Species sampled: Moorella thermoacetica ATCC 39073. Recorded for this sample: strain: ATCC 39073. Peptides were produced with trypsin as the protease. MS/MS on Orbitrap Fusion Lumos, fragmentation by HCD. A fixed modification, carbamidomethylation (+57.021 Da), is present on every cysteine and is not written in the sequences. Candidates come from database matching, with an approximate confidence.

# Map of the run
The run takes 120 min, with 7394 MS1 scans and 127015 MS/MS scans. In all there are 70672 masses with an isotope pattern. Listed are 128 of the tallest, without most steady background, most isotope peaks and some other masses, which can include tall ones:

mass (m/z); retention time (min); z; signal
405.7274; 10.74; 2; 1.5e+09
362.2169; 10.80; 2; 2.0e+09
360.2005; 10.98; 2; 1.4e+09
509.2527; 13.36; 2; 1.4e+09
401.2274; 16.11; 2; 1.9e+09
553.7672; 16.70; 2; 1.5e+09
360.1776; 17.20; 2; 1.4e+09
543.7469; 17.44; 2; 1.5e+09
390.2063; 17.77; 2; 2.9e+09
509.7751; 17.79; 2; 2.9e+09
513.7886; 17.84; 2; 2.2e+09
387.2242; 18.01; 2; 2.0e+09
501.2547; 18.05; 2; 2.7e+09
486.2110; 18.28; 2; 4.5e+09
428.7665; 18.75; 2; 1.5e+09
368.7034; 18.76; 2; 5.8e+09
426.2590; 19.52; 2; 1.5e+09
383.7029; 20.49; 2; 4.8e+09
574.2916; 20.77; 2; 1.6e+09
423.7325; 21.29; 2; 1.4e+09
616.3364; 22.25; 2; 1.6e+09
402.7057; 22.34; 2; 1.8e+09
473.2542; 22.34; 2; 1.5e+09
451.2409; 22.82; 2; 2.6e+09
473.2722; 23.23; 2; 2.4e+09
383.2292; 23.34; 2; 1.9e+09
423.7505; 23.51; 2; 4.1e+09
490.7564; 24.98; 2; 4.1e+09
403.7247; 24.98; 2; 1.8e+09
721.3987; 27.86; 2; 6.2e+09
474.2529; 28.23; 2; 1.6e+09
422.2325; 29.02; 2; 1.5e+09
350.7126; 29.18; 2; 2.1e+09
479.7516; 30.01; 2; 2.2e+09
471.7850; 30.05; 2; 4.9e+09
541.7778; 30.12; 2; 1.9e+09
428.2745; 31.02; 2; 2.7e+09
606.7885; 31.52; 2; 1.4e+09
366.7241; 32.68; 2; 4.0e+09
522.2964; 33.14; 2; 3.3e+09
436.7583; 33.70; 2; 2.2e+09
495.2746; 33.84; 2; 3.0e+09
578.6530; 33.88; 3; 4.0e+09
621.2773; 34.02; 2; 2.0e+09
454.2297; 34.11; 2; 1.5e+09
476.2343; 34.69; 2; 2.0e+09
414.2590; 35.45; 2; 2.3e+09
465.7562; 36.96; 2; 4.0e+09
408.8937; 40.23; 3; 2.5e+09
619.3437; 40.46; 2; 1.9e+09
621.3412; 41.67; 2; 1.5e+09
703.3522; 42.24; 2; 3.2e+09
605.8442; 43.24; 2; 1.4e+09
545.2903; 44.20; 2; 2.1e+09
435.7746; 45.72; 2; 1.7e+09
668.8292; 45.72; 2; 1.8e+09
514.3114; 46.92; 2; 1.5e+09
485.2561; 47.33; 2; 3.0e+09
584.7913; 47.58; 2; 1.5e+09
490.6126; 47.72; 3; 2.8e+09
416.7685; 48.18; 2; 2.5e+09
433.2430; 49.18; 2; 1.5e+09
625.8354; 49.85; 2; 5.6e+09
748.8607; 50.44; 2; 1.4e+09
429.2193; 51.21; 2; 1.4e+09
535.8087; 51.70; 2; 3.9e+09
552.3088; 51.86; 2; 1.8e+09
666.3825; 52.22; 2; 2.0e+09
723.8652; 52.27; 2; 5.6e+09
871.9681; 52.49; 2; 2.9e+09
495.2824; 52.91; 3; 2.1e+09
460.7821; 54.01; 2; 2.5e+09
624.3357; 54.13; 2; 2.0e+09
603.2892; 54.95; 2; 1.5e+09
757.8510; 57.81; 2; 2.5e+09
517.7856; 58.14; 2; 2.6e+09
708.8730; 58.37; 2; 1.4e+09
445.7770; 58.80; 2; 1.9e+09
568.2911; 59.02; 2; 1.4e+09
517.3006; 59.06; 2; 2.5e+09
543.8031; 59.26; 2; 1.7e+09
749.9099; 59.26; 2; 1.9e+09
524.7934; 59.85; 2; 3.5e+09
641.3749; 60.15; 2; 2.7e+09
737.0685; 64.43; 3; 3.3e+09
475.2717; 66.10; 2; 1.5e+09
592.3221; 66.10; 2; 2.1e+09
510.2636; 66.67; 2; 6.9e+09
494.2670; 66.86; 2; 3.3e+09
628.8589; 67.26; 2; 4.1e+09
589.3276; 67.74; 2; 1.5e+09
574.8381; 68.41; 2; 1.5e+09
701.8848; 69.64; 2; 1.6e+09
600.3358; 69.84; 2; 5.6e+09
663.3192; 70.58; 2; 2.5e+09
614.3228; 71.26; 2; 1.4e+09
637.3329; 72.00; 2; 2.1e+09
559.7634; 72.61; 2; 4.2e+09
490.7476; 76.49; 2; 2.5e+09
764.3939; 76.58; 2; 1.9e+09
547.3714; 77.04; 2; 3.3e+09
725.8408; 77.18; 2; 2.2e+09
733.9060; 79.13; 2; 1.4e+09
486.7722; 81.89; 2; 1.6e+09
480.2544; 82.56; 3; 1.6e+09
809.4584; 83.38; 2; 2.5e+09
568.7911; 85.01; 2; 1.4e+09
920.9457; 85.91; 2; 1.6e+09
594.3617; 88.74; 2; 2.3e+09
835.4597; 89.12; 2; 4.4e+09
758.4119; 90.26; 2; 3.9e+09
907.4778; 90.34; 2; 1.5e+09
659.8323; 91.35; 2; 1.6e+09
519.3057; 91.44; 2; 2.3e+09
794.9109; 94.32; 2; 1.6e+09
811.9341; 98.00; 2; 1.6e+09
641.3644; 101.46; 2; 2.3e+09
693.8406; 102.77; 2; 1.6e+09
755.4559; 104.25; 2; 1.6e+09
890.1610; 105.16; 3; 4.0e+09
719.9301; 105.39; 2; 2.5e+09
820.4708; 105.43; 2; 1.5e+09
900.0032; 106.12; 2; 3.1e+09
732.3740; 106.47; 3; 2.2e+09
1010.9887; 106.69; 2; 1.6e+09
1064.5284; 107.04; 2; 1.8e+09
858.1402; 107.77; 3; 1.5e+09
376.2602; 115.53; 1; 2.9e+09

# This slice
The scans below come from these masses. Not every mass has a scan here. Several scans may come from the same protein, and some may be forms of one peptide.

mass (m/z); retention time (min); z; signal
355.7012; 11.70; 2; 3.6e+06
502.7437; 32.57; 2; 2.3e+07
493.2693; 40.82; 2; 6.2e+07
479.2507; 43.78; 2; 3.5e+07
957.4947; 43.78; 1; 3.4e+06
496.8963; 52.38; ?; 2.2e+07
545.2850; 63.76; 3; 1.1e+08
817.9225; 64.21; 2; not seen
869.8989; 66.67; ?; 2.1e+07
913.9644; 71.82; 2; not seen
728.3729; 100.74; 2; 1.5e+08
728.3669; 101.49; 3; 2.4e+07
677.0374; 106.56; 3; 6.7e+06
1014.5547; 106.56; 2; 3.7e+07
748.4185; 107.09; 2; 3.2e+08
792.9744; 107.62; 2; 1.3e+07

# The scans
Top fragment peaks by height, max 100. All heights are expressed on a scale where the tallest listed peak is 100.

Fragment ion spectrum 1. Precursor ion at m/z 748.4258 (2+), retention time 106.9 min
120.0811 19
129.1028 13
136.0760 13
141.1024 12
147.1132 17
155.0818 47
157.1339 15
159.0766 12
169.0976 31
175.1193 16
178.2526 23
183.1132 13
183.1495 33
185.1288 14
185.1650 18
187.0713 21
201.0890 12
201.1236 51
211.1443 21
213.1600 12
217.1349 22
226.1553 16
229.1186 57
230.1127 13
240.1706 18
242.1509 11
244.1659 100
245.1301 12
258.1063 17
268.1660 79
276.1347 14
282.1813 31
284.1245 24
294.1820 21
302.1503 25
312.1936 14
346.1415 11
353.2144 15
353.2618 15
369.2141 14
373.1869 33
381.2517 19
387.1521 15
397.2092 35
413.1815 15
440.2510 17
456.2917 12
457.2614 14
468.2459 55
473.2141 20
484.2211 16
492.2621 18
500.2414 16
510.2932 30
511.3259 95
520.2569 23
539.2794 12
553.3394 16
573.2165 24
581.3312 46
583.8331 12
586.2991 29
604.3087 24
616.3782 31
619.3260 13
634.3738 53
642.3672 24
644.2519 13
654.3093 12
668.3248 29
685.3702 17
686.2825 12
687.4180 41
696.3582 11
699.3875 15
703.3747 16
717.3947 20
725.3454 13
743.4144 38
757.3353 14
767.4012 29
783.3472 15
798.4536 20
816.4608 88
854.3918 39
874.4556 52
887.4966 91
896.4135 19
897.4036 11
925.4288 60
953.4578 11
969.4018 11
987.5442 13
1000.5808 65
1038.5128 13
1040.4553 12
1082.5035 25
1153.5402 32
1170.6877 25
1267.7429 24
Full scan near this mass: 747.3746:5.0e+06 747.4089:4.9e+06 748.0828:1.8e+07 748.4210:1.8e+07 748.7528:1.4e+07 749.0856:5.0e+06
Possible peptides: {"DIPGLLAEAGLTGLR": "very strong"}
Protein: Peptidase M24 (Moth_1813, Q2RHH6)
Fragment assignments: 175.1193 = y1; 201.1236 = a2; 229.1186 = b2; 242.1509 = int AGL; 268.1660 = int IPG; 381.2517 = int IPGL; 581.3312 = int PGLLAE; 616.3782 = y6; 634.3738 = y13++; 687.4180 = y7; 798.4536 = y8-H2O; 816.4608 = y8; 887.4966 = y9; 1000.5808 = y10; 1170.6877 = y12; 1267.7429 = y13

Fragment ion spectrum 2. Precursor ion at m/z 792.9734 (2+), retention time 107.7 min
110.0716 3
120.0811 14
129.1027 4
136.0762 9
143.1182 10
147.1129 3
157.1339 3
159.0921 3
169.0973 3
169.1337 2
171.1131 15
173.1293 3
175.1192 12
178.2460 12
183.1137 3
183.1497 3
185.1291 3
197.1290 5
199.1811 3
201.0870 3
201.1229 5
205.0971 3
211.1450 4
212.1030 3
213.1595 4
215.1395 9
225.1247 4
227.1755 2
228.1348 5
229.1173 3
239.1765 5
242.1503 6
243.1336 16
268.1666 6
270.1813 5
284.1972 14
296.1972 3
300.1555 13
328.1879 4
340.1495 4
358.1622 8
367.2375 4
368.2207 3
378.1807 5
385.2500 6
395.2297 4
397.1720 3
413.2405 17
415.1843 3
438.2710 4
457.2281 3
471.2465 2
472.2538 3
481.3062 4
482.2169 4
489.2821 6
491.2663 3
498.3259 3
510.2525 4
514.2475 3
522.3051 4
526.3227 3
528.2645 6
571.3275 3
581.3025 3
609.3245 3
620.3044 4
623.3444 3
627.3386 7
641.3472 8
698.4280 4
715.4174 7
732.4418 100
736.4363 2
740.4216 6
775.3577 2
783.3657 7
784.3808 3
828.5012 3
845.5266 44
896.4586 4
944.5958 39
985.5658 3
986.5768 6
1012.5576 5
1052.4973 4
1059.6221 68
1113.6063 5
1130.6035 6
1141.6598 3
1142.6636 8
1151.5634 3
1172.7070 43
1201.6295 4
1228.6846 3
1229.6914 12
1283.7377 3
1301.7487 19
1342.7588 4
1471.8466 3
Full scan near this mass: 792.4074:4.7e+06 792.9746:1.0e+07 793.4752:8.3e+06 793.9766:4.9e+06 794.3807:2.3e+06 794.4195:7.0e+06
Possible peptides: {"LGLELDVIPLSLFR": "very strong"}
Protein: Peptidase M24 (Moth_1813, Q2RHH6)
Fragment assignments: 120.0811 = imm F; 143.1182 = a2; 171.1131 = b2; 173.1293 = int LS-CO; 175.1192 = y1; 183.1137 = int LS-H2O; 183.1497 = int IP-CO; 201.1229 = int LS; 211.1450 = int IP; 213.1595 = int VI; 215.1395 = int LE-CO; 225.1247 = int LE-H2O; 229.1173 = int LD; 243.1336 = int LE; 284.1972 = b3; 300.1555 = int GLE; 328.1879 = int LDV; 340.1495 = int ELD-H2O; 358.1622 = int ELD; 395.2297 = b4-H2O; 413.2405 = b4; 457.2281 = int ELDV; 471.2465 = int LELD; 498.3259 = a5; 522.3051 = y4; 526.3227 = b5; 623.3444 = b6-H2O; 641.3472 = b6; 715.4174 = y6-NH3; 732.4418 = y6; 736.4363 = y13++; 740.4216 = b7; 828.5012 = y7-NH3; 845.5266 = y7; 944.5958 = y8; 1059.6221 = y9; 1172.7070 = y10; 1283.7377 = y11-H2O; 1301.7487 = y11; 1471.8466 = y13

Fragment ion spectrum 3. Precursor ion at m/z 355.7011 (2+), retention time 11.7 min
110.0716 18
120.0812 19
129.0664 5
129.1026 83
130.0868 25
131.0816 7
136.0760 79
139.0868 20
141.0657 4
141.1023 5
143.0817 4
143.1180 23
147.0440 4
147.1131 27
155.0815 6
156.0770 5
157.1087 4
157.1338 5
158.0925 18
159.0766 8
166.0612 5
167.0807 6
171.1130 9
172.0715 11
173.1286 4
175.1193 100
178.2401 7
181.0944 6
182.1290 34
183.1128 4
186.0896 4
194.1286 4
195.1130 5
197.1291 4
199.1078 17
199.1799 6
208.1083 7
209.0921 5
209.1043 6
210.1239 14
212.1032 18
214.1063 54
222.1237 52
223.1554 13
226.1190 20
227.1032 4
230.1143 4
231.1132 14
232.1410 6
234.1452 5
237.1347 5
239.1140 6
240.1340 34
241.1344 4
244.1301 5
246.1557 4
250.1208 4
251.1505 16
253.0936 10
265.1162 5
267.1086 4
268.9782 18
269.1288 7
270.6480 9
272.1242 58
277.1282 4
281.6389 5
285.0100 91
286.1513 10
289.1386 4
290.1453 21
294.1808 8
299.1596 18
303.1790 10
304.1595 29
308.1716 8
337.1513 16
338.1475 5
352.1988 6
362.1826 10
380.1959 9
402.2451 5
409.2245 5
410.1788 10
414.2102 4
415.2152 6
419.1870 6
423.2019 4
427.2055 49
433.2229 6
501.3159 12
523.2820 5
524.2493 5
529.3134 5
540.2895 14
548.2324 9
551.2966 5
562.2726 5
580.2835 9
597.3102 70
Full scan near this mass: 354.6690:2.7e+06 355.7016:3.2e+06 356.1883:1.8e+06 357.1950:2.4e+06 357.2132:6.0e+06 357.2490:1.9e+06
Possible peptides: unidentified

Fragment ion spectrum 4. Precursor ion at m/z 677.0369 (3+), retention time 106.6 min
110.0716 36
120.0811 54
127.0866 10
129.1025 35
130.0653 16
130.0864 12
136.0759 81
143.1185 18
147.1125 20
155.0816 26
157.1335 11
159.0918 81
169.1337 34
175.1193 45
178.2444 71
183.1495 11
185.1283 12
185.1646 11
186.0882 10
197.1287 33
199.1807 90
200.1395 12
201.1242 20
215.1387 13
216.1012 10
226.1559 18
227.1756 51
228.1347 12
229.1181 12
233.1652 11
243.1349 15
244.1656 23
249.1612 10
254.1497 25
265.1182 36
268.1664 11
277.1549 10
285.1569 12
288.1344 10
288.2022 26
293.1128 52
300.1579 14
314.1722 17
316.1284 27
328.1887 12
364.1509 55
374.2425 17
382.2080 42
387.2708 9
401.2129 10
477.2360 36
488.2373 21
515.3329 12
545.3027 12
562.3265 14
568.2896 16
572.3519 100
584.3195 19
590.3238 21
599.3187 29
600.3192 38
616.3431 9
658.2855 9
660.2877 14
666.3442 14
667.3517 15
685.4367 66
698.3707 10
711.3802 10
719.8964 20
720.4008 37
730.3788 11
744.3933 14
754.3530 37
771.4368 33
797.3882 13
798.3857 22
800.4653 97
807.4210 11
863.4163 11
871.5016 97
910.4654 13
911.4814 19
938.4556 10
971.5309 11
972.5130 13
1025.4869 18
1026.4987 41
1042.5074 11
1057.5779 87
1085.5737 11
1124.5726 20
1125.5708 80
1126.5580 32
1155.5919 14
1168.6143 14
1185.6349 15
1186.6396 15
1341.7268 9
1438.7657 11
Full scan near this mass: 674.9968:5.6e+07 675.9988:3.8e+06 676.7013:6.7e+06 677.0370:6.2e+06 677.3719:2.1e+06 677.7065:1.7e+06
Possible peptides: {"YEALLPGVQWADIGQVLR via the M+1 peak": "very strong"}
Protein: Peptidase M24 (Moth_1813, Q2RHH6)
Fragment assignments: 136.0759 = imm Y; 159.0918 = imm W; 175.1193 = y1; 254.1497 = int PGV; 265.1182 = a2; 268.1664 = int LPG; 285.1569 = int GVQ; 288.2022 = y2; 293.1128 = b2; 300.1579 = int ADI; 314.1722 = int EAL; 364.1509 = b3; 382.2080 = int PGVQ; 387.2708 = y3; 477.2360 = b4; 515.3329 = y4; 562.3265 = a5; 568.2896 = int PGVQW; 572.3519 = y5; 584.3195 = y10-H2O++; 590.3238 = b5; 685.4367 = y6; 711.3802 = y13-NH3++; 719.8964 = y13++; 720.4008 = y13++ isotope; 744.3933 = b7; 800.4653 = y7; 871.5016 = y8; 971.5309 = b9; 1057.5779 = y9; 1168.6143 = y10-NH3; 1185.6349 = y10; 1186.6396 = y10 isotope; 1341.7268 = y12; 1438.7657 = y13

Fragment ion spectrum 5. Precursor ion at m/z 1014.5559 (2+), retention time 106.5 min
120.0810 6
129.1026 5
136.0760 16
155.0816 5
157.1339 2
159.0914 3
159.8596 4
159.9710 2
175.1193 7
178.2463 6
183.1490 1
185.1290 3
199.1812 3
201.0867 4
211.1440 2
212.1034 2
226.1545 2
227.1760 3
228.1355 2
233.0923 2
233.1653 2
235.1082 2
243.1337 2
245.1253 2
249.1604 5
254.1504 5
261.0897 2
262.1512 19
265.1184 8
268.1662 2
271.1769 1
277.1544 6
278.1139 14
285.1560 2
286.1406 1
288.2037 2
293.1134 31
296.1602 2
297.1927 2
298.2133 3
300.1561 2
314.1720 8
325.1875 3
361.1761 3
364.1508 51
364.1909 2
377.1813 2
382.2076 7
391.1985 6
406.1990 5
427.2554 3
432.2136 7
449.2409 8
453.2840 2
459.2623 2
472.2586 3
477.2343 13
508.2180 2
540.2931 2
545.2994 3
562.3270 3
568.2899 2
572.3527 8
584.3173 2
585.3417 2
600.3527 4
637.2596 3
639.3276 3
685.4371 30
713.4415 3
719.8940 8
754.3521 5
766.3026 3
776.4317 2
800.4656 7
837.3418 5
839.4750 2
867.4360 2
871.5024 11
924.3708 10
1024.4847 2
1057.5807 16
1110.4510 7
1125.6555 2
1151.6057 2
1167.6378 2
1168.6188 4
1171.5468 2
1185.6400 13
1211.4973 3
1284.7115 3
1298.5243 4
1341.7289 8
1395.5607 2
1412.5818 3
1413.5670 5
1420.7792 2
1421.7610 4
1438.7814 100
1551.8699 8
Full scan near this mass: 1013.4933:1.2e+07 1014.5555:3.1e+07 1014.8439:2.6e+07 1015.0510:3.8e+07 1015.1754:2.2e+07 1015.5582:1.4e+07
Possible peptides: {"YEALLPGVQWADIGQVLR": "strong"}
Protein: Peptidase M24 (Moth_1813, Q2RHH6)
Fragment assignments: 136.0760 = imm Y; 155.0816 = int PG; 157.1339 = int AL-CO; 159.0914 = imm W; 175.1193 = y1; 183.1490 = int LP-CO; 185.1290 = int AL; 199.1812 = int LL-CO; 201.0867 = int EA; 211.1440 = int LP; 227.1760 = int LL; 228.1355 = int VQ; 254.1504 = int PGV; 265.1184 = a2; 268.1662 = int LPG; 271.1769 = y2-NH3; 285.1560 = int GVQ; 286.1406 = int DIG; 288.2037 = y2; 293.1134 = b2; 296.1602 = int EAL-H2O; 298.2133 = int ALL; 300.1561 = int ADI; 314.1720 = int EAL; 364.1508 = b3; 382.2076 = int PGVQ; 427.2554 = int EALL; 449.2409 = a4; 477.2343 = b4; 568.2899 = int PGVQW; 572.3527 = y5; 584.3173 = y10-H2O++; 639.3276 = int PGVQWA; 685.4371 = y6; 719.8940 = y13++; 776.4317 = y14++; 800.4656 = y7; 871.5024 = y8; 1057.5807 = y9; 1167.6378 = y10-H2O; 1168.6188 = y10-NH3; 1185.6400 = y10; 1284.7115 = y11; 1341.7289 = y12; 1420.7792 = y13-H2O; 1421.7610 = y13-NH3; 1438.7814 = y13; 1551.8699 = y14
Apparently also in the isolation window: YNLLEGIKPGGIFLLNSTWSAEEMDSR (3+, m/z 1014.17): 262.1512 = y2; 278.1139 = b2; 377.1813 = y3; 391.1985 = b3; 508.2180 = y4; 637.2596 = y5; 766.3026 = y6; 837.3418 = y7; 924.3708 = y8; 1110.4510 = y9; 1211.4973 = y10; 1412.5818 = y12

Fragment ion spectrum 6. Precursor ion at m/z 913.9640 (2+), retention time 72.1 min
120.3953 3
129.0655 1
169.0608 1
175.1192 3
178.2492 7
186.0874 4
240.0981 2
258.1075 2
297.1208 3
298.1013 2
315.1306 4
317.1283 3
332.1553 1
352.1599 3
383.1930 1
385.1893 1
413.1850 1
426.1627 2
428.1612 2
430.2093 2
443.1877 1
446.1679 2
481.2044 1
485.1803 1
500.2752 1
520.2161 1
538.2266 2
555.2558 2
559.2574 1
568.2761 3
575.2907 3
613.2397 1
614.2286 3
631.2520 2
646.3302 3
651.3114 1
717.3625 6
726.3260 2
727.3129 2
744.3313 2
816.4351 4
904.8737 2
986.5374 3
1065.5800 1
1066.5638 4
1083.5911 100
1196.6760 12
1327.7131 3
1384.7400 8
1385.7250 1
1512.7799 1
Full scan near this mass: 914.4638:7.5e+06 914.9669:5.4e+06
Possible peptides: {"GQEQGMIPGLVAAGANSAR": "very strong"}
Protein: Peptidase M24 (Moth_1813, Q2RHH6)
Fragment assignments: 129.0655 = int AG; 169.0608 = b2-NH3; 175.1192 = y1; 186.0874 = b2; 240.0981 = int QE-H2O; 258.1075 = int QE; 297.1208 = b3-H2O; 298.1013 = b3-NH3; 315.1306 = b3; 317.1283 = int QGM; 426.1627 = b4-NH3; 430.2093 = y4-NH3; 443.1877 = b4; 446.1679 = int EQGM; 575.2907 = y6; 613.2397 = b6-H2O; 614.2286 = b6-NH3; 631.2520 = b6; 646.3302 = y7; 717.3625 = y8; 726.3260 = b7-H2O; 727.3129 = b7-NH3; 744.3313 = b7; 816.4351 = y9; 986.5374 = y11; 1065.5800 = y12-H2O; 1066.5638 = y12-NH3; 1083.5911 = y12; 1196.6760 = y13; 1327.7131 = y14; 1384.7400 = y15

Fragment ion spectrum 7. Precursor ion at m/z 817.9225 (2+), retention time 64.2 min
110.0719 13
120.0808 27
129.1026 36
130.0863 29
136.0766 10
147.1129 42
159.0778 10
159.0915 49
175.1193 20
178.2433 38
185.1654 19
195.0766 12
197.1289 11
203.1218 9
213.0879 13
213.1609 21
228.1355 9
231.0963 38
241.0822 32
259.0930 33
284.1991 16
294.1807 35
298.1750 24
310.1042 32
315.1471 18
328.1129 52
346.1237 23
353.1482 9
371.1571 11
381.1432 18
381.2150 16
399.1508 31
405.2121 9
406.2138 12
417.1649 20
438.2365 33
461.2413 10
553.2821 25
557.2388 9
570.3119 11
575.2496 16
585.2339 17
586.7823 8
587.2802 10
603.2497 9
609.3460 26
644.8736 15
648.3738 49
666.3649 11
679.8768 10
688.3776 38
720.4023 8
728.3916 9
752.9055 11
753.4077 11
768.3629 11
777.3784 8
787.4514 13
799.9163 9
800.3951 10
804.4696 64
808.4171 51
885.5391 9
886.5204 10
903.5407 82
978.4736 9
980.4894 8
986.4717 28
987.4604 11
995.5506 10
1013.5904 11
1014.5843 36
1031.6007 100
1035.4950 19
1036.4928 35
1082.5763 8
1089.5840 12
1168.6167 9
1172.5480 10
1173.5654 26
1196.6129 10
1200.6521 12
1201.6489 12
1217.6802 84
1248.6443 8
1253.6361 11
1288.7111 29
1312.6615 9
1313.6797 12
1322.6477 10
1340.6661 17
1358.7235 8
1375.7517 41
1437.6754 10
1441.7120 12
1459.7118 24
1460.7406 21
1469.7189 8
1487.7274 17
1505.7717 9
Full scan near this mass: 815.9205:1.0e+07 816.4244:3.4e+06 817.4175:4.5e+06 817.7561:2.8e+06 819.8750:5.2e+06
Possible peptides: {"EESAWQVRPLGSFK via the M+1 peak": "very strong"}
Protein: Peptidase M24 (Moth_1813, Q2RHH6)
Fragment assignments: 120.0808 = imm F; 129.1026 = y1-H2O; 130.0863 = y1-NH3; 147.1129 = y1; 159.0778 = int SA; 159.0915 = imm W; 228.1355 = int QV; 231.0963 = a2; 241.0822 = b2-H2O; 259.0930 = b2; 294.1807 = y2; 315.1471 = int WQ; 328.1129 = b3-H2O; 346.1237 = b3; 381.2150 = y3; 399.1508 = b4-H2O; 405.2121 = int LGSF; 417.1649 = b4; 438.2365 = y4; 570.3119 = int WQVR; 575.2496 = a5; 585.2339 = b5-H2O; 603.2497 = b5; 609.3460 = y10++; 644.8736 = y11++; 648.3738 = y6; 679.8768 = y12-NH3++; 688.3776 = y12++; 752.9055 = y13++; 753.4077 = y13++ isotope; 787.4514 = y7-NH3; 804.4696 = y7; 808.4171 = precursor-H2O++; 885.5391 = y8-H2O; 886.5204 = y8-NH3; 903.5407 = y8; 986.4717 = b8; 1013.5904 = y9-H2O; 1014.5843 = y9-NH3; 1031.6007 = y9; 1168.6167 = a10; 1196.6129 = b10; 1200.6521 = y10-NH3; 1201.6489 = y10-NH3 isotope; 1217.6802 = y10; 1253.6361 = b11; 1288.7111 = y11; 1312.6615 = a12; 1322.6477 = b12-H2O; 1340.6661 = b12; 1358.7235 = y12-NH3; 1375.7517 = y12; 1469.7189 = b13-H2O; 1487.7274 = b13

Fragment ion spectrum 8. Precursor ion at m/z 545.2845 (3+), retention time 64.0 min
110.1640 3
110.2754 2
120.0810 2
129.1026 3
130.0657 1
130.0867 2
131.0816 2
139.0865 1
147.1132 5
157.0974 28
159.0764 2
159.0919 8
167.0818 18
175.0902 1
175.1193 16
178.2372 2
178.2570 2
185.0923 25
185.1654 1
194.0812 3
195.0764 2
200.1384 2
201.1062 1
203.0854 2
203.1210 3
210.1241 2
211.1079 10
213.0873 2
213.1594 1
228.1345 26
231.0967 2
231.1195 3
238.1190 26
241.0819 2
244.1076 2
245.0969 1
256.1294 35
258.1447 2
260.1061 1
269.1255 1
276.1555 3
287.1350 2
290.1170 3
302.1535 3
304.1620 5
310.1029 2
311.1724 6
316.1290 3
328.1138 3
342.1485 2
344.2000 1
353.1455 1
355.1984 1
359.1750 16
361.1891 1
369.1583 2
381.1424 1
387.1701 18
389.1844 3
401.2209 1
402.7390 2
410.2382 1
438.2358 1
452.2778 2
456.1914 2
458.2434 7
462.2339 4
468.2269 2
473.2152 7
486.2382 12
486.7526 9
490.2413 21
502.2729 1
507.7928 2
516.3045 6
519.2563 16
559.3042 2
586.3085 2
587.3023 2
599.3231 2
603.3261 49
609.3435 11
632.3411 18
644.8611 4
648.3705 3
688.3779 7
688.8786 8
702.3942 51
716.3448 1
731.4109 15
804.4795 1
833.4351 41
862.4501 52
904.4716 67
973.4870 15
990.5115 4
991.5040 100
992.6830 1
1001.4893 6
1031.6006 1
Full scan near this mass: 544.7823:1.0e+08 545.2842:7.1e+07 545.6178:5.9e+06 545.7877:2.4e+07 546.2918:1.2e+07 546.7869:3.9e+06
Possible peptides: {"EESAWQVRPLGSFK": "strong"}
Protein: Peptidase M24 (Moth_1813, Q2RHH6)
Fragment assignments: 120.0810 = imm F; 129.1026 = y1-H2O; 130.0867 = y1-NH3; 147.1132 = y1; 159.0919 = imm W; 211.1079 = y4-NH3++; 231.0967 = a2; 241.0819 = b2-H2O; 328.1138 = b3-H2O; 402.7390 = y7++; 438.2358 = y4; 452.2778 = y8++; 507.7928 = y9-NH3++; 516.3045 = y9++; 609.3435 = y10++; 644.8611 = y11++; 648.3705 = y6; 688.3779 = y12++; 688.8786 = y12++ isotope; 804.4795 = y7; 1031.6006 = y9

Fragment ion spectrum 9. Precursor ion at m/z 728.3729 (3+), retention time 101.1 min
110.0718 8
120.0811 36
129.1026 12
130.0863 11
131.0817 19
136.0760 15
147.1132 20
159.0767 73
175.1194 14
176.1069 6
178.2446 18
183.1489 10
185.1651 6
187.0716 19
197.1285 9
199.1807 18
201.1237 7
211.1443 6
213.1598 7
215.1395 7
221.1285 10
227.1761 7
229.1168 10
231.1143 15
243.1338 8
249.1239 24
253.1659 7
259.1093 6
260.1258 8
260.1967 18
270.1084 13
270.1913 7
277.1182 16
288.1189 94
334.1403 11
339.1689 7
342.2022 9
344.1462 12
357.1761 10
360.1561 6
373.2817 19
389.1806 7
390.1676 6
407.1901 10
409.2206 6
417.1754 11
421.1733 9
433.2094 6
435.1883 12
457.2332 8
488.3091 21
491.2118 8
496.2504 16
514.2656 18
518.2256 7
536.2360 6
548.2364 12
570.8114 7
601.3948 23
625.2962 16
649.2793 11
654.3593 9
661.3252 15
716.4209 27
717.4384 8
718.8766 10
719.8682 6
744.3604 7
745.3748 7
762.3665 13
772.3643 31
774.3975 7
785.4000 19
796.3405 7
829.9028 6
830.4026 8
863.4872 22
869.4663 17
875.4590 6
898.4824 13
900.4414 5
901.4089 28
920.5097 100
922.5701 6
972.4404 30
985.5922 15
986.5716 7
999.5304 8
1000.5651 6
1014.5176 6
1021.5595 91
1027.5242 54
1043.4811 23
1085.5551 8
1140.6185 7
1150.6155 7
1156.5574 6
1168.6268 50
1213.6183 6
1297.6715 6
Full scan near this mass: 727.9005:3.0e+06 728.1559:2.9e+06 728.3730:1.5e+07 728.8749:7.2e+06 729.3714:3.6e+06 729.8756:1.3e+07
Possible peptides: {"IRPGMTELEIAAEFESYAR": "strong"}
Protein: Peptidase M24 (Moth_1813, Q2RHH6)
Fragment assignments: 120.0811 = imm F; 136.0760 = imm Y; 175.1194 = y1; 253.1659 = b2-NH3; 270.1913 = b2; 409.2206 = y3; 496.2504 = y4; 514.2656 = b9++; 570.8114 = b10++; 625.2962 = y5; 772.3643 = y6; 785.4000 = b7; 898.4824 = b8; 901.4089 = y7; 972.4404 = y8; 999.5304 = a9; 1027.5242 = b9; 1043.4811 = y9; 1140.6185 = b10; 1156.5574 = y10

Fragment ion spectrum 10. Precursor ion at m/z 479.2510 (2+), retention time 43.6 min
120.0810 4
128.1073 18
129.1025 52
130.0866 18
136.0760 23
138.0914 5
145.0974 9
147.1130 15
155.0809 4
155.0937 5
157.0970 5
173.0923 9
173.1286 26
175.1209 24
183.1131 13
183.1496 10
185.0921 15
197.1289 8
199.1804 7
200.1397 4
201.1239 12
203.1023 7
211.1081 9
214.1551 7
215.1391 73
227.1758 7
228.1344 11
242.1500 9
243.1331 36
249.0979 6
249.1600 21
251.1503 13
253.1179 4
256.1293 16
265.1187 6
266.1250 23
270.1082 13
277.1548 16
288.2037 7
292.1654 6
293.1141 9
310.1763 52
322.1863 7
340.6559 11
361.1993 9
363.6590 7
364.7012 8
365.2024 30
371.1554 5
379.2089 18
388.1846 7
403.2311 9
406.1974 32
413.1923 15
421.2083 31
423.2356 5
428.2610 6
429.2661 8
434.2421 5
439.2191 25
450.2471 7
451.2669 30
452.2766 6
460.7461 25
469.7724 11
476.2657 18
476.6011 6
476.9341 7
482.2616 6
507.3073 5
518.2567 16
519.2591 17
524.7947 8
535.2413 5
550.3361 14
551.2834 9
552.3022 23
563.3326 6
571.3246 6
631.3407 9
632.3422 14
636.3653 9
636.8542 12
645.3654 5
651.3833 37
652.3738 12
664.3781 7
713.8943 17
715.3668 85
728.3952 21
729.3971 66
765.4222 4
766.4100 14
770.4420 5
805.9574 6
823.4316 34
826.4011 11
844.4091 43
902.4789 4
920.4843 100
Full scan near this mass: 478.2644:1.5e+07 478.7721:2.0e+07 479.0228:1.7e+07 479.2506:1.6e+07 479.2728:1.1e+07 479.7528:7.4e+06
Possible peptides: {"LEYIEYK": "very strong"}
Protein: Peptidase M24 (Moth_1813, Q2RHH6)
Fragment assignments: 129.1025 = y1-H2O; 130.0866 = y1-NH3; 136.0760 = imm Y; 147.1130 = y1; 215.1391 = a2; 243.1331 = b2; 292.1654 = y2-H2O; 310.1763 = y2; 388.1846 = b3-H2O; 406.1974 = b3; 421.2083 = y3-H2O; 439.2191 = y3; 535.2413 = int EYIE; 552.3022 = y4; 715.3668 = y5; 826.4011 = y6-H2O; 844.4091 = y6
Apparently also in the isolation window: VTTALHQLKPGDTVYLR (4+, m/z 478.77): 175.1209 = y1; 201.1239 = b2; 288.2037 = y2; 451.2669 = y3; 550.3361 = y4; 651.3833 = y5; 766.4100 = y6; 823.4316 = y7; 920.4843 = y8

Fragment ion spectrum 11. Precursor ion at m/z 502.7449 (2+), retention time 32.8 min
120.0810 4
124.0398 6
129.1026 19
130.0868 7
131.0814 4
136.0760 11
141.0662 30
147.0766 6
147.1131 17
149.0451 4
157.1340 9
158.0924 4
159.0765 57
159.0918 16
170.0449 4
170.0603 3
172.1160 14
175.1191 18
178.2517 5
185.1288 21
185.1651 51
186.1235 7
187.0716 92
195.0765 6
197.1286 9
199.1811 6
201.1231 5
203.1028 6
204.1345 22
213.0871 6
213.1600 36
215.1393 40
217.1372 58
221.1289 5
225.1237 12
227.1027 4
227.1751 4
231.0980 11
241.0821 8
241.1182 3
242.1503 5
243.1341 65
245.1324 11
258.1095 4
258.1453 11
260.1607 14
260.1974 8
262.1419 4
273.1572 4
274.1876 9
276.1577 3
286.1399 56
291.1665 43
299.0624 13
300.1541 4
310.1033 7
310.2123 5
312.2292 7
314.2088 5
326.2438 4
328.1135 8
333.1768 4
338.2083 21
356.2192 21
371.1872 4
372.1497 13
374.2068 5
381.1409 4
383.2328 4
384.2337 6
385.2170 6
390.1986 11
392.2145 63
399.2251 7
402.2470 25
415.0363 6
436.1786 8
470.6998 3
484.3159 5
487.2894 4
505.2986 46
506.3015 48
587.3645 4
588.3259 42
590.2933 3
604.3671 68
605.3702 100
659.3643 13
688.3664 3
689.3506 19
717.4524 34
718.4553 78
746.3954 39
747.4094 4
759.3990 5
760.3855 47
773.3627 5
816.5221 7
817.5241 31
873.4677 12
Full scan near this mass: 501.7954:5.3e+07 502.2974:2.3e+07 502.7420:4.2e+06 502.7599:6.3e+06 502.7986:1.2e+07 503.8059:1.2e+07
Possible peptides: {"EESAWQVR": "strong"}
Protein: Peptidase M24 (Moth_1813, Q2RHH6)
Fragment assignments: 158.0924 = y1-NH3; 159.0918 = imm W; 175.1191 = y1; 231.0980 = a2; 241.0821 = b2-H2O; 274.1876 = y2; 328.1135 = b3-H2O; 384.2337 = y3-H2O; 385.2170 = y3-NH3; 402.2470 = y3; 588.3259 = y4; 659.3643 = y5; 746.3954 = y6

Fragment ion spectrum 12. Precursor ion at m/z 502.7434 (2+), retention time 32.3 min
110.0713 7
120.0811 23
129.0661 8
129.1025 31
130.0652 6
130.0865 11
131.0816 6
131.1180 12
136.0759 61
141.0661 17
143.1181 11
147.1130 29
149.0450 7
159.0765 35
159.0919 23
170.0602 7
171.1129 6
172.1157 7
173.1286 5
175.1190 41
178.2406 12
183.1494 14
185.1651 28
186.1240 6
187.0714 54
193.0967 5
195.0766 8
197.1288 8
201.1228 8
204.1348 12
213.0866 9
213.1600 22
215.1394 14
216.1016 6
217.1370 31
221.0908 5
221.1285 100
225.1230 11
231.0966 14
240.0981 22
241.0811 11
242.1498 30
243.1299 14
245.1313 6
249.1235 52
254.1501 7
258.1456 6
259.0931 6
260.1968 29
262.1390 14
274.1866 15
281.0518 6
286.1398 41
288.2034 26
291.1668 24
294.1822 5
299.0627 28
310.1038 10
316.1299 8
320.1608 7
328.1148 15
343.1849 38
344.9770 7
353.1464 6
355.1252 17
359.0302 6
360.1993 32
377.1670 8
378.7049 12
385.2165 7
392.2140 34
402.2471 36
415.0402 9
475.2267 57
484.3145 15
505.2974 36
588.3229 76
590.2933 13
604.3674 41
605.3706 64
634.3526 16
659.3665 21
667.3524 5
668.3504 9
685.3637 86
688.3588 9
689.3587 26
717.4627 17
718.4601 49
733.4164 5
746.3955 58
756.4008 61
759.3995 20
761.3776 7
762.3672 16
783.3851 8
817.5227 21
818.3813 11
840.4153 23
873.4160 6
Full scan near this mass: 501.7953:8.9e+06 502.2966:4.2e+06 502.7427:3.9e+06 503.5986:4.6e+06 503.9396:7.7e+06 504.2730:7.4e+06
The same precursor as scan 11 and at about the same time. The peaks in common include scan 11's y1, y2, y3, y4, y5 and y6.
Possible peptides: {"EESAWQVR": "very strong"}
Protein: Peptidase M24 (Moth_1813, Q2RHH6)
Fragment assignments: 159.0919 = imm W; 175.1190 = y1; 231.0966 = a2; 241.0811 = b2-H2O; 259.0931 = b2; 274.1866 = y2; 328.1148 = b3-H2O; 385.2165 = y3-NH3; 402.2471 = y3; 588.3229 = y4; 659.3665 = y5; 746.3955 = y6

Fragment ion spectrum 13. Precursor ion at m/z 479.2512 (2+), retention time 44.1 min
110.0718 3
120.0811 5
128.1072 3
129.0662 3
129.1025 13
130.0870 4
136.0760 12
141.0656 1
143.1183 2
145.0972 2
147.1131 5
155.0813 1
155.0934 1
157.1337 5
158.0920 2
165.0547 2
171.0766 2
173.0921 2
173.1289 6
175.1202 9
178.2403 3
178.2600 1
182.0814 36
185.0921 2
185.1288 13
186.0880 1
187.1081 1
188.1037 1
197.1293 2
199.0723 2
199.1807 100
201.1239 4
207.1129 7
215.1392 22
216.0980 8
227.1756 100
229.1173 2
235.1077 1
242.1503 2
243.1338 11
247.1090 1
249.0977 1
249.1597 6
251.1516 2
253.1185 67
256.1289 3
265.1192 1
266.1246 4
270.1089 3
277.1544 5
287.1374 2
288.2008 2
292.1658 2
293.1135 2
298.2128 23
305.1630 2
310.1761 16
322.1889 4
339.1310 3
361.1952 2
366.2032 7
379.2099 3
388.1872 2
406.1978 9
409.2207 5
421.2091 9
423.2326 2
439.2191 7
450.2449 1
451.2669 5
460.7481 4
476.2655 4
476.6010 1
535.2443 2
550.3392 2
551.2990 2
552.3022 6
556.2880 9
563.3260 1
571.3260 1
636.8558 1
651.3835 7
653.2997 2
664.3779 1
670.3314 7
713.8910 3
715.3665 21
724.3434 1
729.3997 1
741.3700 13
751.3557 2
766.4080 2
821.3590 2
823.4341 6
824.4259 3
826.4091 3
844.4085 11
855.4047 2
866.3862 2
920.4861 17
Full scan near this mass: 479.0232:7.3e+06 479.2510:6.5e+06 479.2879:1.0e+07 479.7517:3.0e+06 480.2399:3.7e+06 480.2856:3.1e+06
The same precursor as scan 10 and at about the same time. Shared peaks include that scan's b2, b3, y1, y2, y3, y4, y5 and y6.
Possible peptides: {"LEYIEYK": "very strong"}
Protein: Peptidase M24 (Moth_1813, Q2RHH6)
Fragment assignments: 129.1025 = y1-H2O; 130.0870 = y1-NH3; 136.0760 = imm Y; 147.1131 = y1; 215.1392 = a2; 243.1338 = b2; 292.1658 = y2-H2O; 310.1761 = y2; 388.1872 = b3-H2O; 406.1978 = b3; 421.2091 = y3-H2O; 439.2191 = y3; 552.3022 = y4; 715.3665 = y5; 844.4085 = y6
Apparently also in the isolation window: VTTALHQLKPGDTVYLR (4+, m/z 478.77): 175.1202 = y1; 201.1239 = b2; 288.2008 = y2; 451.2669 = y3; 550.3392 = y4; 651.3835 = y5; 766.4080 = y6; 823.4341 = y7; 920.4861 = y8

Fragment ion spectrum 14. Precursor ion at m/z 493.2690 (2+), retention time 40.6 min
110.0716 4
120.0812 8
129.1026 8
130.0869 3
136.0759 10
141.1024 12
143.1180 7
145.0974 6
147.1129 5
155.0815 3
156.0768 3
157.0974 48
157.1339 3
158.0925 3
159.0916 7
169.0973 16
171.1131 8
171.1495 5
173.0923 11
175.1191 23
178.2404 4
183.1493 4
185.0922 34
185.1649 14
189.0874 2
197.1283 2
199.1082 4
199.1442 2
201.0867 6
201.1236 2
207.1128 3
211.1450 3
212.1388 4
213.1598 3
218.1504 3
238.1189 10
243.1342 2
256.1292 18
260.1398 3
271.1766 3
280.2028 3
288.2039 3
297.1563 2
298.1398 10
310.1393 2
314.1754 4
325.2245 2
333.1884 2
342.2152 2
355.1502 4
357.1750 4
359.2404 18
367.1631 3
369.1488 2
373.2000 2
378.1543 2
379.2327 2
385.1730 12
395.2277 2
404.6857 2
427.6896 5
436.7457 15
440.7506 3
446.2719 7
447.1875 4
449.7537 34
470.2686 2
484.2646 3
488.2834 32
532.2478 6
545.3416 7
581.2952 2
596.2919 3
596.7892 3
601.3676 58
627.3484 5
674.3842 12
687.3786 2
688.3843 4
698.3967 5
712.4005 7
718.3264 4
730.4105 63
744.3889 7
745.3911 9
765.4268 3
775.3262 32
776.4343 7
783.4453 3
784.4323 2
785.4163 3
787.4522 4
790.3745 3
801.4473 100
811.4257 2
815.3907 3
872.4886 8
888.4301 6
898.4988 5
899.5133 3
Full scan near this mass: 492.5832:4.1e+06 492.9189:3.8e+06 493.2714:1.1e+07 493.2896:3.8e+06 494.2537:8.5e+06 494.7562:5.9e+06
Possible peptides: {"SPAELEALR": "very strong"}
Protein: Peptidase M24 (Moth_1813, Q2RHH6)
Fragment assignments: 141.1024 = int PA-CO; 157.0974 = a2; 158.0925 = y1-NH3; 169.0973 = int PA; 173.0923 = int AE-CO; 175.1191 = y1; 185.0922 = b2; 201.0867 = int AE; 238.1189 = b3-H2O; 243.1342 = int EL; 256.1292 = b3; 271.1766 = y2-NH3; 288.2039 = y2; 298.1398 = int PAE; 342.2152 = y3-NH3; 357.1750 = a4; 359.2404 = y3; 367.1631 = b4-H2O; 385.1730 = b4; 440.7506 = y8-H2O++; 449.7537 = y8++; 470.2686 = y4-H2O; 484.2646 = precursor-H2O++; 488.2834 = y4; 601.3676 = y5; 712.4005 = y6-H2O; 730.4105 = y6; 801.4473 = y7; 811.4257 = b8; 898.4988 = y8
Apparently also in the isolation window: IPTEVLTGR (2+, m/z 493.29): 211.1450 = b2; 333.1884 = y3; 446.2719 = y4; 545.3416 = y5; 674.3842 = y6; 872.4886 = y8

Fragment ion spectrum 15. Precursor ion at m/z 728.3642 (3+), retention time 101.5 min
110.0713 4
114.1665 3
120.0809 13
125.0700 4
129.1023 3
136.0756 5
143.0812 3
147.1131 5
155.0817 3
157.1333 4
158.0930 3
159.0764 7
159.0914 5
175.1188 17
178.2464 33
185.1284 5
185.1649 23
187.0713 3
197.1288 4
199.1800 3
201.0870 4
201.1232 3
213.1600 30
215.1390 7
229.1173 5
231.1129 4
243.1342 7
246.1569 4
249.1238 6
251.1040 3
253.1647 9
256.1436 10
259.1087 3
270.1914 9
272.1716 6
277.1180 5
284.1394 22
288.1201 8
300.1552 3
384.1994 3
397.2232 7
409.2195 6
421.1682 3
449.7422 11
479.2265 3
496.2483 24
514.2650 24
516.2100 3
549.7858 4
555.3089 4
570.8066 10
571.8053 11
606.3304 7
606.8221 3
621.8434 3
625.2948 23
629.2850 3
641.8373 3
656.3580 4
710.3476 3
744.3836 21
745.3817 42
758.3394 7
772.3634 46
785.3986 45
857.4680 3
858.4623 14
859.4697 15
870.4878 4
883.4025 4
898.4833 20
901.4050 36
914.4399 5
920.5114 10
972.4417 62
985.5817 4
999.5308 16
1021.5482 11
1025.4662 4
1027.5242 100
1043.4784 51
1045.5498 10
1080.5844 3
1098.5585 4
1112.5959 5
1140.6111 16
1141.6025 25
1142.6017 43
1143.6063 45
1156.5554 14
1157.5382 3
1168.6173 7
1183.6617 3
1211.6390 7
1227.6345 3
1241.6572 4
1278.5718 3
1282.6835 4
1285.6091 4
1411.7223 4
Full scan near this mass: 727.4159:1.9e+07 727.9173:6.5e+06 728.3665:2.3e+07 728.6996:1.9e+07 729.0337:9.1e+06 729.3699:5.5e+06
The same precursor as scan 9 and at about the same time. Recurring here: that scan's y3, y4, y5, y6, y7, y8, y9 and y10.
Possible peptides: {"IRPGMTELEIAAEFESYAR": "very strong"}
Protein: Peptidase M24 (Moth_1813, Q2RHH6)
Fragment assignments: 120.0809 = imm F; 136.0756 = imm Y; 143.0812 = int AA; 155.0817 = int PG; 157.1333 = int IA-CO; 158.0930 = y1-NH3; 175.1188 = y1; 185.1284 = int IA; 201.0870 = int AE; 215.1390 = int EL-CO; 243.1342 = int EL; 246.1569 = y2; 249.1238 = int EF-CO; 251.1040 = int SY; 253.1647 = b2-NH3; 259.1087 = int EF-H2O; 270.1914 = b2; 277.1180 = int EF; 384.1994 = b7-H2O++; 409.2195 = y3; 449.7422 = b8++; 479.2265 = y4-NH3; 496.2483 = y4; 514.2650 = b9++; 516.2100 = int PGMTE; 555.3089 = b5; 570.8066 = b10++; 606.3304 = b11++; 625.2948 = y5; 641.8373 = b12++; 656.3580 = b6; 772.3634 = y6; 785.3986 = b7; 870.4878 = a8; 883.4025 = y7-H2O; 898.4833 = b8; 901.4050 = y7; 972.4417 = y8; 999.5308 = a9; 1025.4662 = y9-H2O; 1027.5242 = b9; 1043.4784 = y9; 1140.6111 = b10; 1156.5554 = y10; 1211.6390 = b11; 1282.6835 = b12; 1285.6091 = y11; 1411.7223 = b13

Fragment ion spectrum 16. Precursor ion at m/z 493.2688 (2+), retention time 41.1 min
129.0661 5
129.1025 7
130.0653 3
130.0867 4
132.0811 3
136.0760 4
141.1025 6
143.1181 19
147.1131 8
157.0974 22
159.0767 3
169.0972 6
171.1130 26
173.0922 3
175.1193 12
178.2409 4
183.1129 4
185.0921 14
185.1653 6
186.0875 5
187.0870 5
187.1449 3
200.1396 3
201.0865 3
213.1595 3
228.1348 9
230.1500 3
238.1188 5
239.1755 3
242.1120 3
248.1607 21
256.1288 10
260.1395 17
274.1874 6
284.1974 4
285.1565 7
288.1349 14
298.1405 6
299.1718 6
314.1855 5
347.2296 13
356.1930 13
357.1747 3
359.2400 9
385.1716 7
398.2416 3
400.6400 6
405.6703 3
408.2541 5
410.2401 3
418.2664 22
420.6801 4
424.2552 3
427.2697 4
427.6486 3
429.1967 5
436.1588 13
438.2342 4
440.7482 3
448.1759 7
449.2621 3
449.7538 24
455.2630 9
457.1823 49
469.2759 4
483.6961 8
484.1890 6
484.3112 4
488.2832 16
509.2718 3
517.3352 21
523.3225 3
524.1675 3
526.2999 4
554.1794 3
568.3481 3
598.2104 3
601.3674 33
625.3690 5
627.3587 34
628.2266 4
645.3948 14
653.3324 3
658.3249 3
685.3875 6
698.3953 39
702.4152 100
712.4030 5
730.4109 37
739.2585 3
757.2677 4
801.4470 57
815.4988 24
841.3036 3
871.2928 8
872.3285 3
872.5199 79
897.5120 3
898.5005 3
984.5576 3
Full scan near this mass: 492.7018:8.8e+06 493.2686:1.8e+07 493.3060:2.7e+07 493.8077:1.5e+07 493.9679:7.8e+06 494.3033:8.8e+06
Same precursor as scan 14 and at about the same time. The peaks in common include scan 14's y1, y3, y4, y5, y6, y7, y8 and y8++.
Possible peptides: {"SPAELEALR": "very strong"}
Protein: Peptidase M24 (Moth_1813, Q2RHH6)
Fragment assignments: 157.0974 = a2; 175.1193 = y1; 185.0921 = b2; 228.1348 = a3; 238.1188 = b3-H2O; 256.1288 = b3; 298.1405 = int PAE; 357.1747 = a4; 359.2400 = y3; 385.1716 = b4; 440.7482 = y8-H2O++; 449.7538 = y8++; 488.2832 = y4; 601.3674 = y5; 712.4030 = y6-H2O; 730.4109 = y6; 801.4470 = y7; 898.5005 = y8
Apparently also in the isolation window: LGLGQVAVTK (2+, m/z 493.31): 147.1131 = y1; 171.1130 = b2; 248.1607 = y2; 284.1974 = b3; 347.2296 = y3; 418.2664 = y4; 469.2759 = b5; 517.3352 = y5; 568.3481 = b6; 645.3948 = y6; 702.4152 = y7; 815.4988 = y8; 872.5199 = y9

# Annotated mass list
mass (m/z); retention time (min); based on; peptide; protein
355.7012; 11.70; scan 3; unassigned; -
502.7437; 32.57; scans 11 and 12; EESAWQVR; Peptidase M24 (Q2RHH6)
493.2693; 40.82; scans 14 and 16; SPAELEALR; Peptidase M24 (Q2RHH6)
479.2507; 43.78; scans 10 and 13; LEYIEYK; Peptidase M24 (Q2RHH6)
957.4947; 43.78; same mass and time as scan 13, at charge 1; LEYIEYK; Peptidase M24 (Q2RHH6)
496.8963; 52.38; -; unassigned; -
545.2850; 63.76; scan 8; EESAWQVRPLGSFK; Peptidase M24 (Q2RHH6)
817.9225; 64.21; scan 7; EESAWQVRPLGSFK via the M+1 peak; Peptidase M24 (Q2RHH6)
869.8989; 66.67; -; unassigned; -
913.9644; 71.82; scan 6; GQEQGMIPGLVAAGANSAR; Peptidase M24 (Q2RHH6)
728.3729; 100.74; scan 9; IRPGMTELEIAAEFESYAR; Peptidase M24 (Q2RHH6)
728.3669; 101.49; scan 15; IRPGMTELEIAAEFESYAR; Peptidase M24 (Q2RHH6)
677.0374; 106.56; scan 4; YEALLPGVQWADIGQVLR via the M+1 peak; Peptidase M24 (Q2RHH6)
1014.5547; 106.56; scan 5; YEALLPGVQWADIGQVLR; Peptidase M24 (Q2RHH6)
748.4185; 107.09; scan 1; DIPGLLAEAGLTGLR; Peptidase M24 (Q2RHH6)
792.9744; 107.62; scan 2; LGLELDVIPLSLFR; Peptidase M24 (Q2RHH6)

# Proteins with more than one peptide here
- Scans 1, 2, 4, 5, 6, 7, 8, 9, 10, 11, 12, 13, 14, 15 and 16: 9 peptides of Peptidase M24 (Moth_1813, Q2RHH6). These scans cover residues 4-10, 69-97, 99-112, 114-131, 138-146, 163-181 and 193-211 of its 385 residues.